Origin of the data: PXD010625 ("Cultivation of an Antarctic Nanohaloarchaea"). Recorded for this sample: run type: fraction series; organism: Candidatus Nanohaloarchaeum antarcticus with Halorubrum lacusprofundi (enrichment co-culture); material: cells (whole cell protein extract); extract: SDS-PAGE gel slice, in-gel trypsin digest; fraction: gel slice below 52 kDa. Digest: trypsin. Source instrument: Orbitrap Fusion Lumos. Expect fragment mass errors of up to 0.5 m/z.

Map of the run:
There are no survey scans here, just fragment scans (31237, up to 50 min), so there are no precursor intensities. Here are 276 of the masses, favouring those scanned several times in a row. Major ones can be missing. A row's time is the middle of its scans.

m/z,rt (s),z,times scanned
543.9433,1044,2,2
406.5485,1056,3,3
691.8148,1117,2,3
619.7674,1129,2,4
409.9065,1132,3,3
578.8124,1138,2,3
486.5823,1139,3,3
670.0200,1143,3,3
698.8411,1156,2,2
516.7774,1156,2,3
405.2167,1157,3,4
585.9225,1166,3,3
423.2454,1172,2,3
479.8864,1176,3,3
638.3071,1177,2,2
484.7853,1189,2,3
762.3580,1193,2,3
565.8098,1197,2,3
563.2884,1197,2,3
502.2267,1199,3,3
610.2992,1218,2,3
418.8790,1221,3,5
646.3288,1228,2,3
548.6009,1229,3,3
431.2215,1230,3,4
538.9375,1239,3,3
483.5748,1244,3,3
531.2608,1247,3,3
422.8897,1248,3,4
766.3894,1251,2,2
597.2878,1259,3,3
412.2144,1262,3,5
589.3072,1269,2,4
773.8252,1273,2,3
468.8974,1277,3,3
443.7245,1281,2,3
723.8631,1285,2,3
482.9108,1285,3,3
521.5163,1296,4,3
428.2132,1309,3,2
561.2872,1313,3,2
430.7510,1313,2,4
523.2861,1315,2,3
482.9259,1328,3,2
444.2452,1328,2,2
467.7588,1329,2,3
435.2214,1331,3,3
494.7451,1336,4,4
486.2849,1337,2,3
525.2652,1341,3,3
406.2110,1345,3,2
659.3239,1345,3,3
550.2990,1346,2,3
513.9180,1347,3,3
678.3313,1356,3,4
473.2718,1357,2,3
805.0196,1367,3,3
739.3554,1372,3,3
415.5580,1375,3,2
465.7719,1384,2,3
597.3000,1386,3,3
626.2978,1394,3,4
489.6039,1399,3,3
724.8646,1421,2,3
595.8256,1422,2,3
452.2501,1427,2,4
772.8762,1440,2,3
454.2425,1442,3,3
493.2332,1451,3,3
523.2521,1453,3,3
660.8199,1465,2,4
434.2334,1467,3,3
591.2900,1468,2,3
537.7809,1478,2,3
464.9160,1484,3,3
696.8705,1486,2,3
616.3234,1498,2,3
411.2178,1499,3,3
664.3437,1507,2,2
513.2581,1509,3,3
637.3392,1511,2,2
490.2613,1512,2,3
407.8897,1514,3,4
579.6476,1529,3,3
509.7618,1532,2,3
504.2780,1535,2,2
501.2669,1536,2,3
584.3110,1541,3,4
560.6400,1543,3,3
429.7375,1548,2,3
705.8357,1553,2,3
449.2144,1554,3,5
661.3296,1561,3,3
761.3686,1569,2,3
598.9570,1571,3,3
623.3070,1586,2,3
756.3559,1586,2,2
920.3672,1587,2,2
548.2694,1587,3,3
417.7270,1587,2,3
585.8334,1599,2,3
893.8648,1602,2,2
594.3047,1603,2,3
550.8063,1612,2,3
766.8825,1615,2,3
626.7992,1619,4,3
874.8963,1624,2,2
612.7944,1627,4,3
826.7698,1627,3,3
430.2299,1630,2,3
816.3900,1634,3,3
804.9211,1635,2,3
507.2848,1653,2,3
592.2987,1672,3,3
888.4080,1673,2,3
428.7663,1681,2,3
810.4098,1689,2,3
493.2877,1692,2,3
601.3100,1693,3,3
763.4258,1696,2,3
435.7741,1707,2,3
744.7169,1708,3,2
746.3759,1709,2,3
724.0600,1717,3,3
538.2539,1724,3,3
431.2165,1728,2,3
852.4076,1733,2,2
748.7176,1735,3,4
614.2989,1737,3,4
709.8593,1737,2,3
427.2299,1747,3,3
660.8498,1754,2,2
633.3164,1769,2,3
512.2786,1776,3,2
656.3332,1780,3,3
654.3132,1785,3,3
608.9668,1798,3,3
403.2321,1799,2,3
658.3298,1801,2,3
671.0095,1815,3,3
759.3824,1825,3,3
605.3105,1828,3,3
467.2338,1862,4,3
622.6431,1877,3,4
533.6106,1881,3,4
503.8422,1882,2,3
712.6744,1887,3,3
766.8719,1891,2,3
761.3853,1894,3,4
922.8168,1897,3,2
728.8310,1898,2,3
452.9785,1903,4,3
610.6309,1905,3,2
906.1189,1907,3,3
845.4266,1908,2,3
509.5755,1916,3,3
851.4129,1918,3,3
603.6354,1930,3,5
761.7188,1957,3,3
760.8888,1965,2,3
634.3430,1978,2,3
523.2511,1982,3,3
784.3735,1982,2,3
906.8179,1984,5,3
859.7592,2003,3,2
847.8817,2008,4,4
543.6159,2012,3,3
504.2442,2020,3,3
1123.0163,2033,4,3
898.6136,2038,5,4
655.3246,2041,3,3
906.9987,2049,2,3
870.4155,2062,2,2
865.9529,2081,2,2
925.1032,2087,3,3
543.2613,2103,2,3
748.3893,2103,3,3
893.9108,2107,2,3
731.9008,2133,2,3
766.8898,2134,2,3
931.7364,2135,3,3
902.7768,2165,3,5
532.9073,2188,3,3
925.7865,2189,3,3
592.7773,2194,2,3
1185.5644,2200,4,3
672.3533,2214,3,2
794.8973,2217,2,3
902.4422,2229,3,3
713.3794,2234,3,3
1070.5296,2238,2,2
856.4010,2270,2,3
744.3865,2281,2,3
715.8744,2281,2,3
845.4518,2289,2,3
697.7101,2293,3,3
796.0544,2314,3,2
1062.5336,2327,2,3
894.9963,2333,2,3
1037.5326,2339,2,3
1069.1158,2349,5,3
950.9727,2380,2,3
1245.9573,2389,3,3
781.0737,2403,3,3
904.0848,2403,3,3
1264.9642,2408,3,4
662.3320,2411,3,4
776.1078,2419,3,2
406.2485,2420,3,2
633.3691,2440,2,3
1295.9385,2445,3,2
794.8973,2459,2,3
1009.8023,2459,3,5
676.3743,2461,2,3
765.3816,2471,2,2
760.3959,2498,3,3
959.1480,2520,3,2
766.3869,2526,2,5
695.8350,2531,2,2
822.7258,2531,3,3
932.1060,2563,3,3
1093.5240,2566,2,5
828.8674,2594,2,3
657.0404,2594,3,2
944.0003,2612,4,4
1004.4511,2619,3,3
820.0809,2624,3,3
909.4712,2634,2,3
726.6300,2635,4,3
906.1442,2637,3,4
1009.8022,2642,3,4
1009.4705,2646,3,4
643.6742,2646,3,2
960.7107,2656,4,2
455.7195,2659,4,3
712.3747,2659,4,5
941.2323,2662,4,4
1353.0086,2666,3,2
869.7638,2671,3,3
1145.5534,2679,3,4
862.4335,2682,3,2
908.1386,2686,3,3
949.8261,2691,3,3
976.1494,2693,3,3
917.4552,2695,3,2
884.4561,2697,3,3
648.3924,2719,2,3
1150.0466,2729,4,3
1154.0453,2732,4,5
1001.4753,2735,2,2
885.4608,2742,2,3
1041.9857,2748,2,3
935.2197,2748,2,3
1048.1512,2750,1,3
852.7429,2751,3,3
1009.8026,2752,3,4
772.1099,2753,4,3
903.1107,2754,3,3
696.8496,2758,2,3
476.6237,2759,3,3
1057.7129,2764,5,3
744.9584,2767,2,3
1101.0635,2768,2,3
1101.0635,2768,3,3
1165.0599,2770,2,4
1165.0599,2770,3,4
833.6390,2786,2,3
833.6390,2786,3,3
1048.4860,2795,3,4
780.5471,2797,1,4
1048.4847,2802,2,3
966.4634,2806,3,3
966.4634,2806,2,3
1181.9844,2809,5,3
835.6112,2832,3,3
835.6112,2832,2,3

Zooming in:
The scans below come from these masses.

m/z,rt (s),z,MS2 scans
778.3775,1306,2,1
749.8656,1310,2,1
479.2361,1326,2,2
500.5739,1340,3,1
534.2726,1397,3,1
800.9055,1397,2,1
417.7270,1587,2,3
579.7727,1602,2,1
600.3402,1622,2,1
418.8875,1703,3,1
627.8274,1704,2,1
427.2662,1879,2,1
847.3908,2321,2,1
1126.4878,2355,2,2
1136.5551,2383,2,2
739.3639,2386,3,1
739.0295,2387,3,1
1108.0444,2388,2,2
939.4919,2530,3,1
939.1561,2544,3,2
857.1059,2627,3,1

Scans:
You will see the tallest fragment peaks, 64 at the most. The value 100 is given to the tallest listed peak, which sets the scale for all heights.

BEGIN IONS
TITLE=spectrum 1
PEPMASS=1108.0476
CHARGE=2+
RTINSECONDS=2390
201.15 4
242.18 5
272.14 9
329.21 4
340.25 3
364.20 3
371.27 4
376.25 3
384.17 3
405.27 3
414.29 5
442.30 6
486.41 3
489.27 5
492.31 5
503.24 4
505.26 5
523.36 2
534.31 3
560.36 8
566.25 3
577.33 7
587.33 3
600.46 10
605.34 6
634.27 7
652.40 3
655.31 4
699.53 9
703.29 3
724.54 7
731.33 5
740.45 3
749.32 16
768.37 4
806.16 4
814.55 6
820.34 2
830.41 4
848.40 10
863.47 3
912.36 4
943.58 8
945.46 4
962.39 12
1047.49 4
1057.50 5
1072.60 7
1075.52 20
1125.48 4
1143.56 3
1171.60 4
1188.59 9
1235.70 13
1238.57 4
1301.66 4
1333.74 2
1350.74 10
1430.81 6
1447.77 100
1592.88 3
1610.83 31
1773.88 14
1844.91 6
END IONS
Putative peptide: GIAEAYYPDYEEDVNLLLK - 0.99
Fragment matches: b4 371.27 | a5 414.29 | b5 442.30 | y4 486.41 | a6 577.33 | b6-H2O 587.33 | y5 600.46 | b6 605.34 | y6 699.53 | y12²⁺ 724.54 | a7 740.45 | b7 768.37 | y13²⁺ 806.16 | y7 814.55 | b8-NH3 848.40 | y8 943.58 | b9-H2O 962.39 | y9 1072.60 | b10-H2O 1125.48 | b10 1143.56 | y10 1235.70 | y11-NH3 1333.74 | y11 1350.74 | y12-NH3 1430.81 | y12 1447.77 | y13-H2O 1592.88 | y13 1610.83 | y14 1773.88 | y15 1844.91

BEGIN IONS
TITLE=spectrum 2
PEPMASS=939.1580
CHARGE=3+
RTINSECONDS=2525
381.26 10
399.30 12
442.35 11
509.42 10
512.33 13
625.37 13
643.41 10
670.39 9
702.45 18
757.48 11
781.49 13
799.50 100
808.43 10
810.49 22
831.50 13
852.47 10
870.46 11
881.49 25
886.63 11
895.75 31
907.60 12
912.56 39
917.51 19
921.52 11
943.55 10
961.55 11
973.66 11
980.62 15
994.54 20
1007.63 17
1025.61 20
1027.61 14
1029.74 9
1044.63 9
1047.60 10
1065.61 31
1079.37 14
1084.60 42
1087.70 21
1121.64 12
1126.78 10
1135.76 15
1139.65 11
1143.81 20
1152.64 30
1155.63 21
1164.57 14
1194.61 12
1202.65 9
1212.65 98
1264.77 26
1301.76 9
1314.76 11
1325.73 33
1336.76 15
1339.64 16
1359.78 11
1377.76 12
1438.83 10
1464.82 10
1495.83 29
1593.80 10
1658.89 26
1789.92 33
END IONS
Putative peptide: SAGGGSIINLSSIYGLIGAGDLPPYHASK - 0.99
Fragment matches: b6-H2O 399.30 | y4 442.35 | b7-H2O 512.33 | b8-H2O 625.37 | b8 643.41 | y6 702.45 | b9 757.48 | y7-H2O 781.49 | y7 799.50 | b10-H2O 852.47 | b10 870.46 | y17²⁺ or y27³⁺ 886.63 | y8 912.56 | b21-H2O²⁺ 943.55 | y19²⁺ 973.66 | y9 1027.61 | b12 1044.63 | y10 1084.60 | b13-H2O 1139.65 | y22²⁺ 1143.81 | y11 1155.63 | y12-H2O 1194.61 | y12 1212.65 | y13 1325.73 | b15-H2O 1359.78 | b15 1377.76 | y14 1438.83 | y15 1495.83 | y16 1658.89

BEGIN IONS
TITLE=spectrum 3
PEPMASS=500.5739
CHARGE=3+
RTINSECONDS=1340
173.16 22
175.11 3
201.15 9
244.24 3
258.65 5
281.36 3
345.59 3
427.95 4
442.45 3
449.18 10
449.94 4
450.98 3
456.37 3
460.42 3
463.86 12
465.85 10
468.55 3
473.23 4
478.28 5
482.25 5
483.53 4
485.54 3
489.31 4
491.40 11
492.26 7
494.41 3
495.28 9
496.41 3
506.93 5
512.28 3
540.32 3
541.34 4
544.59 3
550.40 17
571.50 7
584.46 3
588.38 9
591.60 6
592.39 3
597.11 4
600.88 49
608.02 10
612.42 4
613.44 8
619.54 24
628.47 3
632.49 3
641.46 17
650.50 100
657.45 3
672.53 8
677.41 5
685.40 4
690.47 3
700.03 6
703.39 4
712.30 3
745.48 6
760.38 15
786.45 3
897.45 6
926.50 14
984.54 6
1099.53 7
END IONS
Putative peptide: TVVTSDHGN[Deamidated]NLGER - 0.85; TVVTSDHGNN[Deamidated]LGER - 0.10
Same sequence; the site is what is uncertain.
Fragment matches (best match): a2 173.16 | y1 175.11 | b2 201.15 | y8²⁺ 449.18 | y4-H2O 456.37 | y9²⁺ 506.93 | y10²⁺ 550.40 | y5 588.38 | y11²⁺ 600.88 | y12-H2O²⁺ 641.46 | y12²⁺ 650.50 | y6-H2O 685.40 | y13²⁺ 700.03 | y6 703.39 | y7 760.38 | y8 897.45 | y10 1099.53

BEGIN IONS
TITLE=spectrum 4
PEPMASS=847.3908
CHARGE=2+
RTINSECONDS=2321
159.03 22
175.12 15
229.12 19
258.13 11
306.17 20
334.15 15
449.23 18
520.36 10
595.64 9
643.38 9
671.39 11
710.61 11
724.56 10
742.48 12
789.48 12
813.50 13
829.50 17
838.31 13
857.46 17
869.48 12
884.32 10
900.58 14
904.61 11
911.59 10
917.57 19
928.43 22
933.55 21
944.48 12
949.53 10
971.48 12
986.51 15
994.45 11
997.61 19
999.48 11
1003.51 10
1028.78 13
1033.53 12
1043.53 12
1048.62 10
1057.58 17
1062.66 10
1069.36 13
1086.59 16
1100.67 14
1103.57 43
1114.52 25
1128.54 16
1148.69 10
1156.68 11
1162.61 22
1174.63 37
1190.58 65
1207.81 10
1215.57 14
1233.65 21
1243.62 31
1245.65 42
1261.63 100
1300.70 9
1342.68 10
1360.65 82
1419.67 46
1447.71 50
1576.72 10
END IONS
Putative peptide: FWDAAWRQEAWEV - 0.99
Fragment matches: W immonium 159.03 | y2-H2O 229.12 | a2 306.17 | b2 334.15 | b3 449.23 | b4 520.36 | b11²⁺ 724.56 | precursor-H2O²⁺ 838.31 | y7 917.57 | b7 933.55 | a8 1033.53 | b8-H2O 1043.53 | y8-NH3 1086.59 | y8 1103.57 | a9 1162.61 | y9 1174.63 | b9 1190.58 | a10 1233.65 | b10-H2O 1243.62 | y10 1245.65 | b10 1261.63 | y11-H2O 1342.68 | y11 1360.65 | a11 1419.67 | b11 1447.71 | b12 1576.72

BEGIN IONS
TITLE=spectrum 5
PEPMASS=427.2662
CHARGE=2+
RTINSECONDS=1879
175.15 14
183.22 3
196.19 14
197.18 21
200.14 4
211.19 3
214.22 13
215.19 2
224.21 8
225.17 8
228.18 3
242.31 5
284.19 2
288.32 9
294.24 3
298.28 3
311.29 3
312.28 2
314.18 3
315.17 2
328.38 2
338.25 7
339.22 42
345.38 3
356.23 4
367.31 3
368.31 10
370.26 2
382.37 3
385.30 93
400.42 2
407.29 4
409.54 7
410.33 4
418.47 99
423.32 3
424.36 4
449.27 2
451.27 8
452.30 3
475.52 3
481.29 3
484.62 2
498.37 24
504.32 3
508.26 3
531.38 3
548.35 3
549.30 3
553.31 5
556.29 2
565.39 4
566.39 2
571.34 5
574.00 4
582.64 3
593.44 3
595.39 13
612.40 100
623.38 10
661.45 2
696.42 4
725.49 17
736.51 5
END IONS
Putative peptide: QLNLPIR - 0.99
Fragment matches: y1 175.15 | a2 214.22 | b2-H2O 224.21 | y2 288.32 | b3-H2O 338.25 | b3-NH3 339.22 | b3 356.23 | y3-H2O 367.31 | y3-NH3 368.31 | y3 385.30 | precursor-H2O²⁺ 418.47 | b4-H2O 451.27 | y4 498.37 | b5-H2O 548.35 | b5-NH3 549.30 | y5-NH3 595.39 | y5 612.40 | b6-H2O 661.45 | y6 725.49

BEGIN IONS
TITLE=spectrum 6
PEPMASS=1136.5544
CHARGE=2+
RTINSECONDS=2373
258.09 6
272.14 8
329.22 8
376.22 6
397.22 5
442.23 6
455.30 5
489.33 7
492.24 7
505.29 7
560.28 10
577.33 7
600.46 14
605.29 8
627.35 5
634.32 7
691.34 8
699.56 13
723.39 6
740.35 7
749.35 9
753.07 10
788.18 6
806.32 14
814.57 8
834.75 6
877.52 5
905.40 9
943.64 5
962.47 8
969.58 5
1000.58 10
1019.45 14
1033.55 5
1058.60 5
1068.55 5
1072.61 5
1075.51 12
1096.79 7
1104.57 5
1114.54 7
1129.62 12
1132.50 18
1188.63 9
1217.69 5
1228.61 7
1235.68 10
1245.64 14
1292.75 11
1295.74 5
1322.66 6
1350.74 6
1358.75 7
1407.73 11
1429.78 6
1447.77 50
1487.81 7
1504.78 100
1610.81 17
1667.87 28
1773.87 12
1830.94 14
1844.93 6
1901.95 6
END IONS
Putative peptide: GIAEAYYPD[Carbamidomethyl]YEEDVNLLLK - 0.35; GIAEAYYPDYEE[Carbamidomethyl]DVNLLLK - 0.20; GIAEAYYPDYE[Carbamidomethyl]EDVNLLLK - 0.15
Same sequence; the site is what is uncertain.
Fragment matches (best match): b5 442.23 | a6 577.33 | y5 600.46 | b6 605.29 | y6 699.56 | a7 740.35 | y12²⁺ 753.07 | y7 814.57 | y8 943.64 | b9-H2O 1019.45 | y9 1072.61 | y10-H2O 1217.69 | y10 1235.68 | y11 1407.73 | y12-NH3 1487.81 | y12 1504.78 | y13 1667.87 | y14 1830.94 | y15 1901.95

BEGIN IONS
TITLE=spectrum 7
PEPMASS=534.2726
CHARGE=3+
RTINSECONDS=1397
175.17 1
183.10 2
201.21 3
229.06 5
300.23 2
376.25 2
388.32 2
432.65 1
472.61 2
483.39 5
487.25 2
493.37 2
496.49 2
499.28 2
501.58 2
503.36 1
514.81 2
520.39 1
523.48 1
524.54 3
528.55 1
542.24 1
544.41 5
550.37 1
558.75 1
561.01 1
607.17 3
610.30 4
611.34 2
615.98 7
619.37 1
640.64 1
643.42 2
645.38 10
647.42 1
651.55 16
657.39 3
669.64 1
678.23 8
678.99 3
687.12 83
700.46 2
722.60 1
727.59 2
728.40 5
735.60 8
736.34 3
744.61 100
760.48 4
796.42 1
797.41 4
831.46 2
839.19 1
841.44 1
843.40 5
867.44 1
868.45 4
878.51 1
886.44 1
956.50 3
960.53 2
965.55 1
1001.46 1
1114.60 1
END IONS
Putative peptide: IDAANREADTGVNVR - 0.99
Fragment matches: a2 201.21 | b2 229.06 | y4 487.25 | y5 544.41 | y11²⁺ 615.98 | y6 645.38 | y12²⁺ 651.55 | y13²⁺ 687.12 | y14-H2O²⁺ 735.60 | y14²⁺ 744.61 | y7 760.48 | y8 831.46 | b9 956.50 | y9 960.53

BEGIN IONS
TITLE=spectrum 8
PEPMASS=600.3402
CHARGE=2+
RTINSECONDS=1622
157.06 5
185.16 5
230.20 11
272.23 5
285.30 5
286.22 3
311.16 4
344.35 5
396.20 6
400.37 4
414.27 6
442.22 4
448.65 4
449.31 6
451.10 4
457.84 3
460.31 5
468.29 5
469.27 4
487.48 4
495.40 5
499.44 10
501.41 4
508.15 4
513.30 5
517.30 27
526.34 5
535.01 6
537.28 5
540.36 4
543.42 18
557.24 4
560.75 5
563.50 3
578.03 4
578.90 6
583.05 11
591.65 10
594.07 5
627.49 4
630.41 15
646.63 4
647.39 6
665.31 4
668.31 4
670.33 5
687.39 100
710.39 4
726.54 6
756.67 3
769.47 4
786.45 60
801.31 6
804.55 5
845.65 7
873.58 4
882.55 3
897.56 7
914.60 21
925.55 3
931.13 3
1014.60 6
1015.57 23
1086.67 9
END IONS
Putative peptide: LATQVGLGTSPR - 0.99
Fragment matches: b2 185.16 | y2 272.23 | b3 286.22 | b4-H2O 396.20 | b4 414.27 | y4-H2O 442.22 | y4 460.31 | b5-H2O 495.40 | y10-H2O²⁺ 499.44 | b5 513.30 | y5 517.30 | precursor-H2O²⁺ 591.65 | y6 630.41 | y7-NH3 670.33 | y7 687.39 | y8-NH3 769.47 | y8 786.45 | y9-NH3 897.56 | y9 914.60 | y10 1015.57 | y11 1086.67

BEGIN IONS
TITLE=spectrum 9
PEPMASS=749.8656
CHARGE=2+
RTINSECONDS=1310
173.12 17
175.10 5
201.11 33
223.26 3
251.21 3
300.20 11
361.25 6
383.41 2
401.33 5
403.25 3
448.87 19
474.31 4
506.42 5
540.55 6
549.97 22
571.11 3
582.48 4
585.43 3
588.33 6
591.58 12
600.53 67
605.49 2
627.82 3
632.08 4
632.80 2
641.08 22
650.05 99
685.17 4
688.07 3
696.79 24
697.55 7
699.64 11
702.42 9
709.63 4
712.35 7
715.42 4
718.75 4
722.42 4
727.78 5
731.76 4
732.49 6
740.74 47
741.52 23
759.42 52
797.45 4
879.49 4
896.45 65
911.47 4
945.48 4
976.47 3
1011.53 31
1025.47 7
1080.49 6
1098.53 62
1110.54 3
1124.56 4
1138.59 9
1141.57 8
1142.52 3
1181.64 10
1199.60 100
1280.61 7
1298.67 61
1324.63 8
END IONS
Compared with scan 3, this peptide measures about 0.98 Da lighter. Shared peaks include scan 3's b2, y1, y5, y8²⁺, y10²⁺, y11²⁺, y12²⁺ and y13²⁺.
Putative peptide: TVVTSDHGNNLGER - 0.99
Fragment matches: a2 173.12 | y1 175.10 | b2 201.11 | b3 300.20 | y3 361.25 | b4-H2O 383.41 | b4 401.33 | y8²⁺ 448.87 | y4 474.31 | y9²⁺ 506.42 | y10²⁺ 549.97 | b6-H2O 585.43 | y5 588.33 | y11-H2O²⁺ 591.58 | y11²⁺ 600.53 | y12-H2O²⁺ 641.08 | y12²⁺ 650.05 | y13²⁺ 699.64 | y6 702.42 | b7-H2O 722.42 | precursor-H2O²⁺ 740.74 | y7 759.42 | b8 797.45 | y8-NH3 879.49 | y8 896.45 | b9 911.47 | y9 1011.53 | b10 1025.47 | y10-H2O 1080.49 | y10 1098.53 | b11 1138.59 | y11-H2O 1181.64 | y11 1199.60 | y12-H2O 1280.61 | y12 1298.67 | b13 1324.63

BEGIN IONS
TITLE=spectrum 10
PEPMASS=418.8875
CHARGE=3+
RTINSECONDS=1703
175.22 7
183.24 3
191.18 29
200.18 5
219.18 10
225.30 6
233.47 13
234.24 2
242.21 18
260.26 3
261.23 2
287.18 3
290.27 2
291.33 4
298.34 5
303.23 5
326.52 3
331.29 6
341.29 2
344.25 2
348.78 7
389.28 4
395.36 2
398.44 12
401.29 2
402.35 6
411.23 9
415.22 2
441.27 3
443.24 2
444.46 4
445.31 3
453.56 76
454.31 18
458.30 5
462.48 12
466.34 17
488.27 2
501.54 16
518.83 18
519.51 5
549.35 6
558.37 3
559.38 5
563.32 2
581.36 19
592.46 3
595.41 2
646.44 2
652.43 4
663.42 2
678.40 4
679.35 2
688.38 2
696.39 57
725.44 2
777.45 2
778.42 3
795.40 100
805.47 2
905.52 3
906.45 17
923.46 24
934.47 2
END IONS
Putative peptide: AFLQVDDYKR - 0.99
Fragment matches: y1 175.22 | a2 191.18 | b2 219.18 | y2 303.23 | y5²⁺ 348.78 | y6²⁺ 398.44 | b4-NH3 443.24 | y7-H2O²⁺ 453.56 | y7²⁺ 462.48 | y3 466.34 | y8²⁺ 518.83 | b5 559.38 | y4 581.36 | y9²⁺ 592.46 | y5-H2O 678.40 | y5-H2O M+1 679.35 | y5 696.39 | y6-NH3 778.42 | y6 795.40 | y7-H2O 905.52 | y7-NH3 906.45 | y7 923.46 | b8-H2O 934.47

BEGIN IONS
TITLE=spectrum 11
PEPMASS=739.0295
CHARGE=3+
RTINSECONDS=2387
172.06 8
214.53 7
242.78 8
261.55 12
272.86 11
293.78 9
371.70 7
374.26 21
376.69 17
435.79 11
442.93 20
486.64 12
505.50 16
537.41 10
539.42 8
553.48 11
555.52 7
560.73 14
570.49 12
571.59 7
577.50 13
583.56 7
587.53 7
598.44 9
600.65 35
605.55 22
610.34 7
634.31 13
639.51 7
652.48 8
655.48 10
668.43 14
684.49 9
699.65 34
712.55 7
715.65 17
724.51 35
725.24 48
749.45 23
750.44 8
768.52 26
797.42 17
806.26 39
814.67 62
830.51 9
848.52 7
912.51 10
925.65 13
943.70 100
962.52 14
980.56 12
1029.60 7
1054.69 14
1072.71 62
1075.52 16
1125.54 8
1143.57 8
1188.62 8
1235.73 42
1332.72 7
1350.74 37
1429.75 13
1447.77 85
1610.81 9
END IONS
Same neutral mass as scan 1, in a different charge state and at about the same time. Shared peaks include that scan's y8, y9, y10, y11, y12, y12²⁺, y13 and y13²⁺.
Putative peptide: GIAEAYYPDYEEDVNLLLK - 0.99
Fragment matches: y4 486.64 | a6 577.50 | y5-NH3 583.56 | b6-H2O 587.53 | y5 600.65 | b6 605.55 | y6 699.65 | y12-H2O²⁺ 715.65 | y12²⁺ 724.51 | b7 768.52 | y13²⁺ 806.26 | y7 814.67 | b8-NH3 848.52 | y8-H2O 925.65 | y8 943.70 | b9-H2O 962.52 | b9 980.56 | y9-H2O 1054.69 | y9 1072.71 | b10-H2O 1125.54 | b10 1143.57 | y10 1235.73 | y11-H2O 1332.72 | y11 1350.74 | y12 1447.77 | y13 1610.81

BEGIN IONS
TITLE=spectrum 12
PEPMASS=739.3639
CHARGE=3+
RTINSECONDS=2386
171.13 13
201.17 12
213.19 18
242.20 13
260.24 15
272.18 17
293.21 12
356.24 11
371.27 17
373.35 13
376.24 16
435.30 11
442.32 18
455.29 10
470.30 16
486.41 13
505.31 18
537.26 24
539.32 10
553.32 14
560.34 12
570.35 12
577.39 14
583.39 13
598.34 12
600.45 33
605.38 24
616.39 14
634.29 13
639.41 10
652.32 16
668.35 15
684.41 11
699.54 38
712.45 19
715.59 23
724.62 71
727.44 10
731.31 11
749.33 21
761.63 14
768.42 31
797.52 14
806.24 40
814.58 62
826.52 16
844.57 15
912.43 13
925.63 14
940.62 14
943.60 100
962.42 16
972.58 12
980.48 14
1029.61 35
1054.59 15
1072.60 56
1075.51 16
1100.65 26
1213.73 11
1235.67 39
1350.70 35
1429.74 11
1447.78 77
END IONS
Putative peptide: GIAEAYYPDYEEDVNLLLK via the M+1 peak - 0.99
Fragment matches: b2 171.13 | b3 242.20 | y2 260.24 | b4 371.27 | y3 373.35 | b5 442.32 | y4 486.41 | y9²⁺ 537.26 | a6 577.39 | y5-NH3 583.39 | y5 600.45 | b6 605.38 | y6 699.54 | y12-H2O²⁺ 715.59 | y12²⁺ 724.62 | b7 768.42 | y13²⁺ 806.24 | y7 814.58 | y8-H2O 925.63 | y8 943.60 | b9 980.48 | y9-H2O 1054.59 | y9 1072.60 | y10 1235.67 | y11 1350.70 | y12-H2O 1429.74 | y12 1447.78

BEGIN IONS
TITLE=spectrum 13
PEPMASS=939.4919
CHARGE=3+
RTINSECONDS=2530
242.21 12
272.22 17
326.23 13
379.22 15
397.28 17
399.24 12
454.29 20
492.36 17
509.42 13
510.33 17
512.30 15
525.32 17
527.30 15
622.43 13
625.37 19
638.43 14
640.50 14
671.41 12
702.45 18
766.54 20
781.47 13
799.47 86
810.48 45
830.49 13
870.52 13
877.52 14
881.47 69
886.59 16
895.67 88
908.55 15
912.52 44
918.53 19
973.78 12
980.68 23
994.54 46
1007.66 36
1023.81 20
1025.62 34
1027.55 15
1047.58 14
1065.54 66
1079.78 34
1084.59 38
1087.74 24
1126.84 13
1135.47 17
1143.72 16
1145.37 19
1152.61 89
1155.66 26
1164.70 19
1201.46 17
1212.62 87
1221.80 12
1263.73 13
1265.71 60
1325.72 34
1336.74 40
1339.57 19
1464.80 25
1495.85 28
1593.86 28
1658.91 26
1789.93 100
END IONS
Putative peptide: SAGGGSIINLSSIYGLIGAGDLPPYHASK via the M+1 peak - 0.90
Fragment matches: b9²⁺ 379.22 | b6-H2O 399.24 | b7-H2O 512.30 | b8-H2O 625.37 | y6 702.45 | y7-H2O 781.47 | y7 799.47 | b10 870.52 | y17-H2O²⁺ 877.52 | y17²⁺ or y27³⁺ 886.59 | y8 912.52 | y19²⁺ 973.78 | y9 1027.55 | y10 1084.59 | y22²⁺ 1143.72 | y11 1155.66 | y12 1212.62 | y13 1325.72 | y15 1495.85 | y16 1658.91

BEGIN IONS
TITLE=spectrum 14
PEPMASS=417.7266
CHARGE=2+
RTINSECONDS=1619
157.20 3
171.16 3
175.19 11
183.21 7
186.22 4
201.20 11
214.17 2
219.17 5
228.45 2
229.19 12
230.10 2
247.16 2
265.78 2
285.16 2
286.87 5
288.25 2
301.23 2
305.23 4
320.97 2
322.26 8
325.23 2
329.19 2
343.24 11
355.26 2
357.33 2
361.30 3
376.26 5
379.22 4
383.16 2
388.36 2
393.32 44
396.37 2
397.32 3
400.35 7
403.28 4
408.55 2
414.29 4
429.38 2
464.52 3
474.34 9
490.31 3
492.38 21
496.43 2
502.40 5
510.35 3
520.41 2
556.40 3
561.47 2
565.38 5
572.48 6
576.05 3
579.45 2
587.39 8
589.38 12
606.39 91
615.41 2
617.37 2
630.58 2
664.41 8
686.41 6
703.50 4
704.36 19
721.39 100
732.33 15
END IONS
Putative peptide: LDNVAFR - 0.98
Fragment matches: y1-H2O 157.20 | y1 175.19 | a2 201.20 | b2 229.19 | y2-NH3 305.23 | y2 322.26 | b3 343.24 | y3-NH3 376.26 | y3 393.32 | a4 414.29 | y4-H2O 474.34 | y4 492.38 | y5-NH3 589.38 | y5 606.39 | y6-H2O 703.50 | y6-NH3 704.36 | y6 721.39

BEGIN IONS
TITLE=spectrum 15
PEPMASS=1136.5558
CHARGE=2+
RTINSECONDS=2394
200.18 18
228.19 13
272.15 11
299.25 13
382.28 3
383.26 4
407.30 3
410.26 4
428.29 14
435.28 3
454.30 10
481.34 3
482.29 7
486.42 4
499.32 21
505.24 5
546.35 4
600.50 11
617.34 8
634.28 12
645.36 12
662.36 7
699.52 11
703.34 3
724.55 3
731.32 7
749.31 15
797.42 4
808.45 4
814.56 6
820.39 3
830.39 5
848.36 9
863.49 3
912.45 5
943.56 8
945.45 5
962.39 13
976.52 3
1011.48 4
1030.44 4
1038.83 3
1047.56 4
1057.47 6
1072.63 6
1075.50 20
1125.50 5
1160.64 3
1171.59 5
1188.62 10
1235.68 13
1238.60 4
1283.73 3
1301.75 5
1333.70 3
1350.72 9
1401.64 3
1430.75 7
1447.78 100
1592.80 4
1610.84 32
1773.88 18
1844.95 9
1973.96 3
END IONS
Against scan 1, the neutral mass is about 57.02 Da heavier. The peaks in common include that scan's y9, y10, y11, y12, y12²⁺, y13, y14 and y15. Moved by the same mass: scan 1's b4 to 428.29, b5 to 499.32, b6 to 662.36.
Putative peptide: [Carbamidomethyl]-GIAEAYYPDYEEDVNLLLK - 0.60
Fragment matches: a2 200.18 | b2 228.19 | b3 299.25 | b4-H2O 410.26 | b4 428.29 | b5-H2O 481.34 | b5-NH3 482.29 | y4 486.42 | b5 499.32 | y5 600.50 | a6 634.28 | b6-NH3 645.36 | b6 662.36 | y6 699.52 | y12²⁺ 724.55 | y7 814.56 | y8 943.56 | y9 1072.63 | y10 1235.68 | y11-NH3 1333.70 | y11 1350.72 | y12 1447.78 | y13-H2O 1592.80 | y13 1610.84 | y14 1773.88 | y15 1844.95 | y16 1973.96

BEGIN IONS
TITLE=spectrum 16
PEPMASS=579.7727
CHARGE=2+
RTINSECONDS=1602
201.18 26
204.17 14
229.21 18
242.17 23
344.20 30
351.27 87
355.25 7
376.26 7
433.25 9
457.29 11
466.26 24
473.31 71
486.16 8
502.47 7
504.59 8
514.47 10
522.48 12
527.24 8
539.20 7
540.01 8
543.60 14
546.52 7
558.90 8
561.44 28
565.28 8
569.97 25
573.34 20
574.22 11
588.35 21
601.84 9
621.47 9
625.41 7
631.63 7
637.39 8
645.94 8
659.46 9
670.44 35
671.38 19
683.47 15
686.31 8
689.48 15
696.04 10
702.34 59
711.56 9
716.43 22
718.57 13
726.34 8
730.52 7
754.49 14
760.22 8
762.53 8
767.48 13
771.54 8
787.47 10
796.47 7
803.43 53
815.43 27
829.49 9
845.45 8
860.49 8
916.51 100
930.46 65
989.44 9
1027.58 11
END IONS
Putative peptide: DLDLNDPSNR - 0.98
Fragment matches: a2 201.18 | b2 229.21 | b3 344.20 | y3 376.26 | b4 457.29 | y4 473.31 | y9²⁺ 522.48 | y5 588.35 | b6 686.31 | y6 702.34 | y7 815.43 | y8 930.46

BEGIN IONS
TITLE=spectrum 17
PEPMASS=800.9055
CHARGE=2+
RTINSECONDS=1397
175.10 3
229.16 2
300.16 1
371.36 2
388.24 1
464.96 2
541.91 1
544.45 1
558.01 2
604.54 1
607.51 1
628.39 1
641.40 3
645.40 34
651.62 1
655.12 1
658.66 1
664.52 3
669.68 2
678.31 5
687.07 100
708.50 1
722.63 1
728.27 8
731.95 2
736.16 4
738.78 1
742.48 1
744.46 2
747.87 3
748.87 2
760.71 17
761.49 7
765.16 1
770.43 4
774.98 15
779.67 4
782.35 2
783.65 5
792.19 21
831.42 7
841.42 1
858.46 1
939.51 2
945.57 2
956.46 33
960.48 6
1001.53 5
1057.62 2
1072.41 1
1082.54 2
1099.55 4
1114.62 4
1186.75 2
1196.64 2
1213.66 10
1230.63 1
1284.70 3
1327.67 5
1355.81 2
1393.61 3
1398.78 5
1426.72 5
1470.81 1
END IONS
Same neutral mass as scan 7, at another charge and at about the same time. The peaks in common include that scan's b9, y6, y8, y9, y13²⁺ and y14²⁺.
Putative peptide: IDAANREADTGVNVR - 0.99
Fragment matches: y1 175.10 | y3 388.24 | b6 641.40 | y6 645.40 | b13²⁺ 664.52 | y13²⁺ 687.07 | y14²⁺ 744.46 | b7 770.43 | precursor-H2O²⁺ 792.19 | y8 831.42 | b8 841.42 | b9 956.46 | y9 960.48 | y10-NH3 1099.55 | b11 1114.62 | b12 1213.66 | y12-NH3 1284.70 | b13 1327.67 | y13-NH3 1355.81 | a14 1398.78 | b14 1426.72

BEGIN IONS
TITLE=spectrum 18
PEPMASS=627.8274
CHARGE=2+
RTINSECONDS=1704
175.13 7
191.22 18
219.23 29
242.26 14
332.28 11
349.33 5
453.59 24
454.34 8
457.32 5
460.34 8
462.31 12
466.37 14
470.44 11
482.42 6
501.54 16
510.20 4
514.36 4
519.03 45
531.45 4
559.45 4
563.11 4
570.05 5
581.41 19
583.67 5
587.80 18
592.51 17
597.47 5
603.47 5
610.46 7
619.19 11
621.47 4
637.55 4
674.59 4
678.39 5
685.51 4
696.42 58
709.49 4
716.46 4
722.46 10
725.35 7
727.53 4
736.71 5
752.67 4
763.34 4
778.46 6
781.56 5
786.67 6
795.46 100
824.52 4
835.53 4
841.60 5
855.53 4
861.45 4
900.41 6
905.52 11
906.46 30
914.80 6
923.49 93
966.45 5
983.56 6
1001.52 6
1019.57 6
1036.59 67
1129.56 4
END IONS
Same neutral mass as scan 10, in a different charge state and at about the same time. Shared peaks include that scan's y3, y4, y5, y6, y7, y7²⁺, y8²⁺ and y9²⁺.
Putative peptide: AFLQVDDYKR - 0.99
Fragment matches: y1 175.13 | a2 191.22 | b2 219.23 | b3 332.28 | y7-H2O²⁺ 453.59 | b4 460.34 | y7²⁺ 462.31 | y3 466.37 | y8²⁺ 519.03 | a5 531.45 | b5 559.45 | y4 581.41 | y9²⁺ 592.51 | precursor-H2O²⁺ 619.19 | y5-H2O 678.39 | y5 696.42 | y6-NH3 778.46 | y6 795.46 | y7-H2O 905.52 | y7-NH3 906.46 | y7 923.49 | y8-NH3 1019.57 | y8 1036.59

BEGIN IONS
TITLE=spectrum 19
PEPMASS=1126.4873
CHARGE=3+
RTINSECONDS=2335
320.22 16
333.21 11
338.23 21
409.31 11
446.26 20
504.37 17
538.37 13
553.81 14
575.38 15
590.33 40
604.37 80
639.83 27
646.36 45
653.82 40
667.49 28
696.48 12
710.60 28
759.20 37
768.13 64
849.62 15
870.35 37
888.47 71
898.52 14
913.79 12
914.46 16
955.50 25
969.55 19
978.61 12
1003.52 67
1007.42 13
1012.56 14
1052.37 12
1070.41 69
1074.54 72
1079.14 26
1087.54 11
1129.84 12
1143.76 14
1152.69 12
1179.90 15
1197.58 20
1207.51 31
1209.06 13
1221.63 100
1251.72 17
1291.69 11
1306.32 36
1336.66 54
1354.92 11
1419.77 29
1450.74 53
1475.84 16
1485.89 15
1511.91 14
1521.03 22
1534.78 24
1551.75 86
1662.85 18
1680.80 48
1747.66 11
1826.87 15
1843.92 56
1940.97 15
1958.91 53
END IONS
Putative peptide: LSHAEEC[Carbamidomethyl]GADHVIDYETNDFADEIAELTGR - 0.90
Fragment matches: b3-H2O 320.22 | y3 333.21 | b3 338.23 | b4 409.31 | y4 446.26 | b5 538.37 | y5 575.38 | b11²⁺ 604.37 | y6 646.36 | b12²⁺ 653.82 | b13²⁺ 710.60 | b14²⁺ 768.13 | b15²⁺ 849.62 | y8 888.47 | b9 or b17-H2O²⁺ 955.50 | y9 1003.52 | b18-H2O²⁺ 1012.56 | b10-H2O 1052.37 | b10 1070.41 | y10 1074.54 | b19²⁺ 1079.14 | b20²⁺ 1152.69 | b11 1207.51 | y11 1221.63 | y12 1336.66 | b13 1419.77 | y13 1450.74 | y27-H2O²⁺ 1511.91 | y27²⁺ 1521.03 | b14 or y14-NH3 1534.78 | y14 1551.75 | y15 1680.80 | b16 or y16-NH3 1826.87 | y16 1843.92 | y17 1958.91

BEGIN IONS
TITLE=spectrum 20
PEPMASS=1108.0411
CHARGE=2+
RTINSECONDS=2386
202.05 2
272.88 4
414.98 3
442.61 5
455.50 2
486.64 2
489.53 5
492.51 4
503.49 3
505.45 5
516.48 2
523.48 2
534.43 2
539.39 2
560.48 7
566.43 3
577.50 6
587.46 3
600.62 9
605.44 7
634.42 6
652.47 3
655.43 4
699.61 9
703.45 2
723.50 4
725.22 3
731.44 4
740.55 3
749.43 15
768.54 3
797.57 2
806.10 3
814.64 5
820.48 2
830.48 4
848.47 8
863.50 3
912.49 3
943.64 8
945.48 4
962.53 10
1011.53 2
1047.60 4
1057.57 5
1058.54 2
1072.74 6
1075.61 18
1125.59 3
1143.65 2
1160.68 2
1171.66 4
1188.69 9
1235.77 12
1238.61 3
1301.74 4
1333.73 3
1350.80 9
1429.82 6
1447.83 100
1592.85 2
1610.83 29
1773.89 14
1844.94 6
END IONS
Same neutral mass as scan 11, in a different charge state and at about the same time. The peaks in common include that scan's y7, y8, y9, y10, y11, y12, y13 and y13²⁺.
Putative peptide: GIAEAYYPDYEEDVNLLLK - 0.99
Fragment matches: a6 577.50 | b6-H2O 587.46 | y5 600.62 | b6 605.44 | y6 699.61 | a7 740.55 | b7 768.54 | y7-NH3 797.57 | y13²⁺ 806.10 | y7 814.64 | b8-NH3 848.47 | y8 943.64 | b9-H2O 962.53 | y9 1072.74 | b10-H2O 1125.59 | b10 1143.65 | y10 1235.77 | y11-NH3 1333.73 | y11 1350.80 | y12-H2O 1429.82 | y12 1447.83 | y13-H2O 1592.85 | y13 1610.83 | y14 1773.89 | y15 1844.94

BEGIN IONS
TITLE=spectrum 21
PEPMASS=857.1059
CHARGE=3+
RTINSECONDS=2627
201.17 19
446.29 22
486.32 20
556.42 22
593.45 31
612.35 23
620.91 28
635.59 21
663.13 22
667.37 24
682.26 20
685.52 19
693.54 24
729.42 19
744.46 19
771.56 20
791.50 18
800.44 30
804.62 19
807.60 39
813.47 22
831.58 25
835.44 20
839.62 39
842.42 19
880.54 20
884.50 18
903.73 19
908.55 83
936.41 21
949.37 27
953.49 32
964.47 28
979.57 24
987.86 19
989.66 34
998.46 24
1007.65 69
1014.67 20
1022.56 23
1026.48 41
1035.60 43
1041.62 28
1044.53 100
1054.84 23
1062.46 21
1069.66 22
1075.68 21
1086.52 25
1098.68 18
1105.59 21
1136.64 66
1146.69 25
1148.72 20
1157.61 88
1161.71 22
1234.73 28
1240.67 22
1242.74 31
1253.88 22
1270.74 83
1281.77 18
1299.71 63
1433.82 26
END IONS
Putative peptide: ELGERVSTGDLLYEVTDVFGELK - 0.90
Fragment matches: y4 446.29 | y5 593.45 | b6-NH3 667.37 | b7 771.56 | y7 807.60 | b15²⁺ 831.58 | y8 908.55 | y9 1007.65 | b10-H2O 1026.48 | b10 1044.53 | y10 1136.64 | b21-H2O²⁺ 1146.69 | b11 1157.61 | b12 1270.74 | y11 1299.71 | b13 1433.82

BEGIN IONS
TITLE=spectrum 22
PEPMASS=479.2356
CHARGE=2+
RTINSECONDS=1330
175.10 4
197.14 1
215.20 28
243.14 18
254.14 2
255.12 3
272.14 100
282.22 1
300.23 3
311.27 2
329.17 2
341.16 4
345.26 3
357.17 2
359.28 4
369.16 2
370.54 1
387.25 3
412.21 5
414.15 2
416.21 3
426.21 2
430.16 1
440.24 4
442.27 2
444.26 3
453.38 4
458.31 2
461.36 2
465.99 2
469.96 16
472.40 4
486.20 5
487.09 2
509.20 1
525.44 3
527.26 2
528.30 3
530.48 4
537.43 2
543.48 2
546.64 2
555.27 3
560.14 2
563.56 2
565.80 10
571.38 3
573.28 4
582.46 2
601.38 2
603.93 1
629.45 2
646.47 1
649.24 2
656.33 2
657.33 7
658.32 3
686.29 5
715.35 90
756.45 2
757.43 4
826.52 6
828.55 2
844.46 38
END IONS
Putative peptide: IEGGDVDPR - 0.99
Fragment matches: y1 175.10 | a2 215.20 | b2 243.14 | y2-NH3 255.12 | y2 or a3 272.14 | b3 300.23 | y3 387.25 | a5 444.26 | precursor-H2O²⁺ 469.96 | y4 486.20 | y4 M+1 487.09 | b6 571.38 | y5 601.38 | b7 686.29 | y7 715.35 | y8 844.46

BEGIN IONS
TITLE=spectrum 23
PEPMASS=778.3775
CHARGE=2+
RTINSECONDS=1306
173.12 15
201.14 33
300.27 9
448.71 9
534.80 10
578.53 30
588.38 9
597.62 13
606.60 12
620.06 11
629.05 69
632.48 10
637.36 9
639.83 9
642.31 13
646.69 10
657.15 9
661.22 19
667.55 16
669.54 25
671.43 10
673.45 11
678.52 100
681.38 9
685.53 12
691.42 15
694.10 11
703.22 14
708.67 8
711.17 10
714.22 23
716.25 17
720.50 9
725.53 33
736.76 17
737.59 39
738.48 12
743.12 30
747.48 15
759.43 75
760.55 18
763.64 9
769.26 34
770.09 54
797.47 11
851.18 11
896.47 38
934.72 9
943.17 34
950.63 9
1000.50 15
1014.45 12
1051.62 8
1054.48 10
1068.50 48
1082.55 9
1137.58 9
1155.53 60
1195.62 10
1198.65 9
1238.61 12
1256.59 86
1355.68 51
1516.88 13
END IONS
Compared with scan 9, this peptide measures about 57.02 Da heavier. Shared peaks include that scan's b2, b3, y5, y7, y8 and y8²⁺. Shifted by that mass, divided by the ion's charge: scan 9's b10 to 1082.55, b11 to 1195.62, y9 to 1068.50, y9²⁺ to 534.80, y10 to 1155.53.
Putative peptide: TVVTSD[Carbamidomethyl]HGNNLGER - 0.90
Fragment matches: a2 173.12 | b2 201.14 | b3 300.27 | y8²⁺ 448.71 | y9²⁺ 534.80 | y10²⁺ 578.53 | y5 588.38 | y11²⁺ 629.05 | b6-H2O 642.31 | y12²⁺ 678.52 | b13²⁺ 691.42 | y7 759.43 | y7 M+1 760.55 | precursor-H2O²⁺ 769.26 | b7 797.47 | y8 896.47 | a10 1054.48 | y9 1068.50 | b10 1082.55 | y10 1155.53 | b11 1195.62 | y11-H2O 1238.61 | y11 1256.59 | y12 1355.68

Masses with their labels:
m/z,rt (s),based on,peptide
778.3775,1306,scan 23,TVVTSD[Carbamidomethyl]HGNNLGER
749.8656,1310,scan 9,TVVTSDHGNNLGER
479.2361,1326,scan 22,IEGGDVDPR
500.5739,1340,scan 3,TVVTSDHGN[Deamidated]NLGER (site uncertain)
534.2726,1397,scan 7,IDAANREADTGVNVR
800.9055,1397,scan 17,IDAANREADTGVNVR
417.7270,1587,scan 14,LDNVAFR
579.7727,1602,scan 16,DLDLNDPSNR
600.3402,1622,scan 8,LATQVGLGTSPR
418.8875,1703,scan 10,AFLQVDDYKR
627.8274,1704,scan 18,AFLQVDDYKR
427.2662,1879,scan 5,QLNLPIR
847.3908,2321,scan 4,FWDAAWRQEAWEV
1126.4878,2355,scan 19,LSHAEEC[Carbamidomethyl]GADHVIDYETNDFADEIAELTGR
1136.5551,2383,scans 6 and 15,[Carbamidomethyl]-GIAEAYYPDYEEDVNLLLK (uncertain)
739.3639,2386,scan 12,GIAEAYYPDYEEDVNLLLK via the M+1 peak
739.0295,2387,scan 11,GIAEAYYPDYEEDVNLLLK
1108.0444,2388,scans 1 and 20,GIAEAYYPDYEEDVNLLLK
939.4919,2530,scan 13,SAGGGSIINLSSIYGLIGAGDLPPYHASK via the M+1 peak
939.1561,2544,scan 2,SAGGGSIINLSSIYGLIGAGDLPPYHASK
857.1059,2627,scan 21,ELGERVSTGDLLYEVTDVFGELK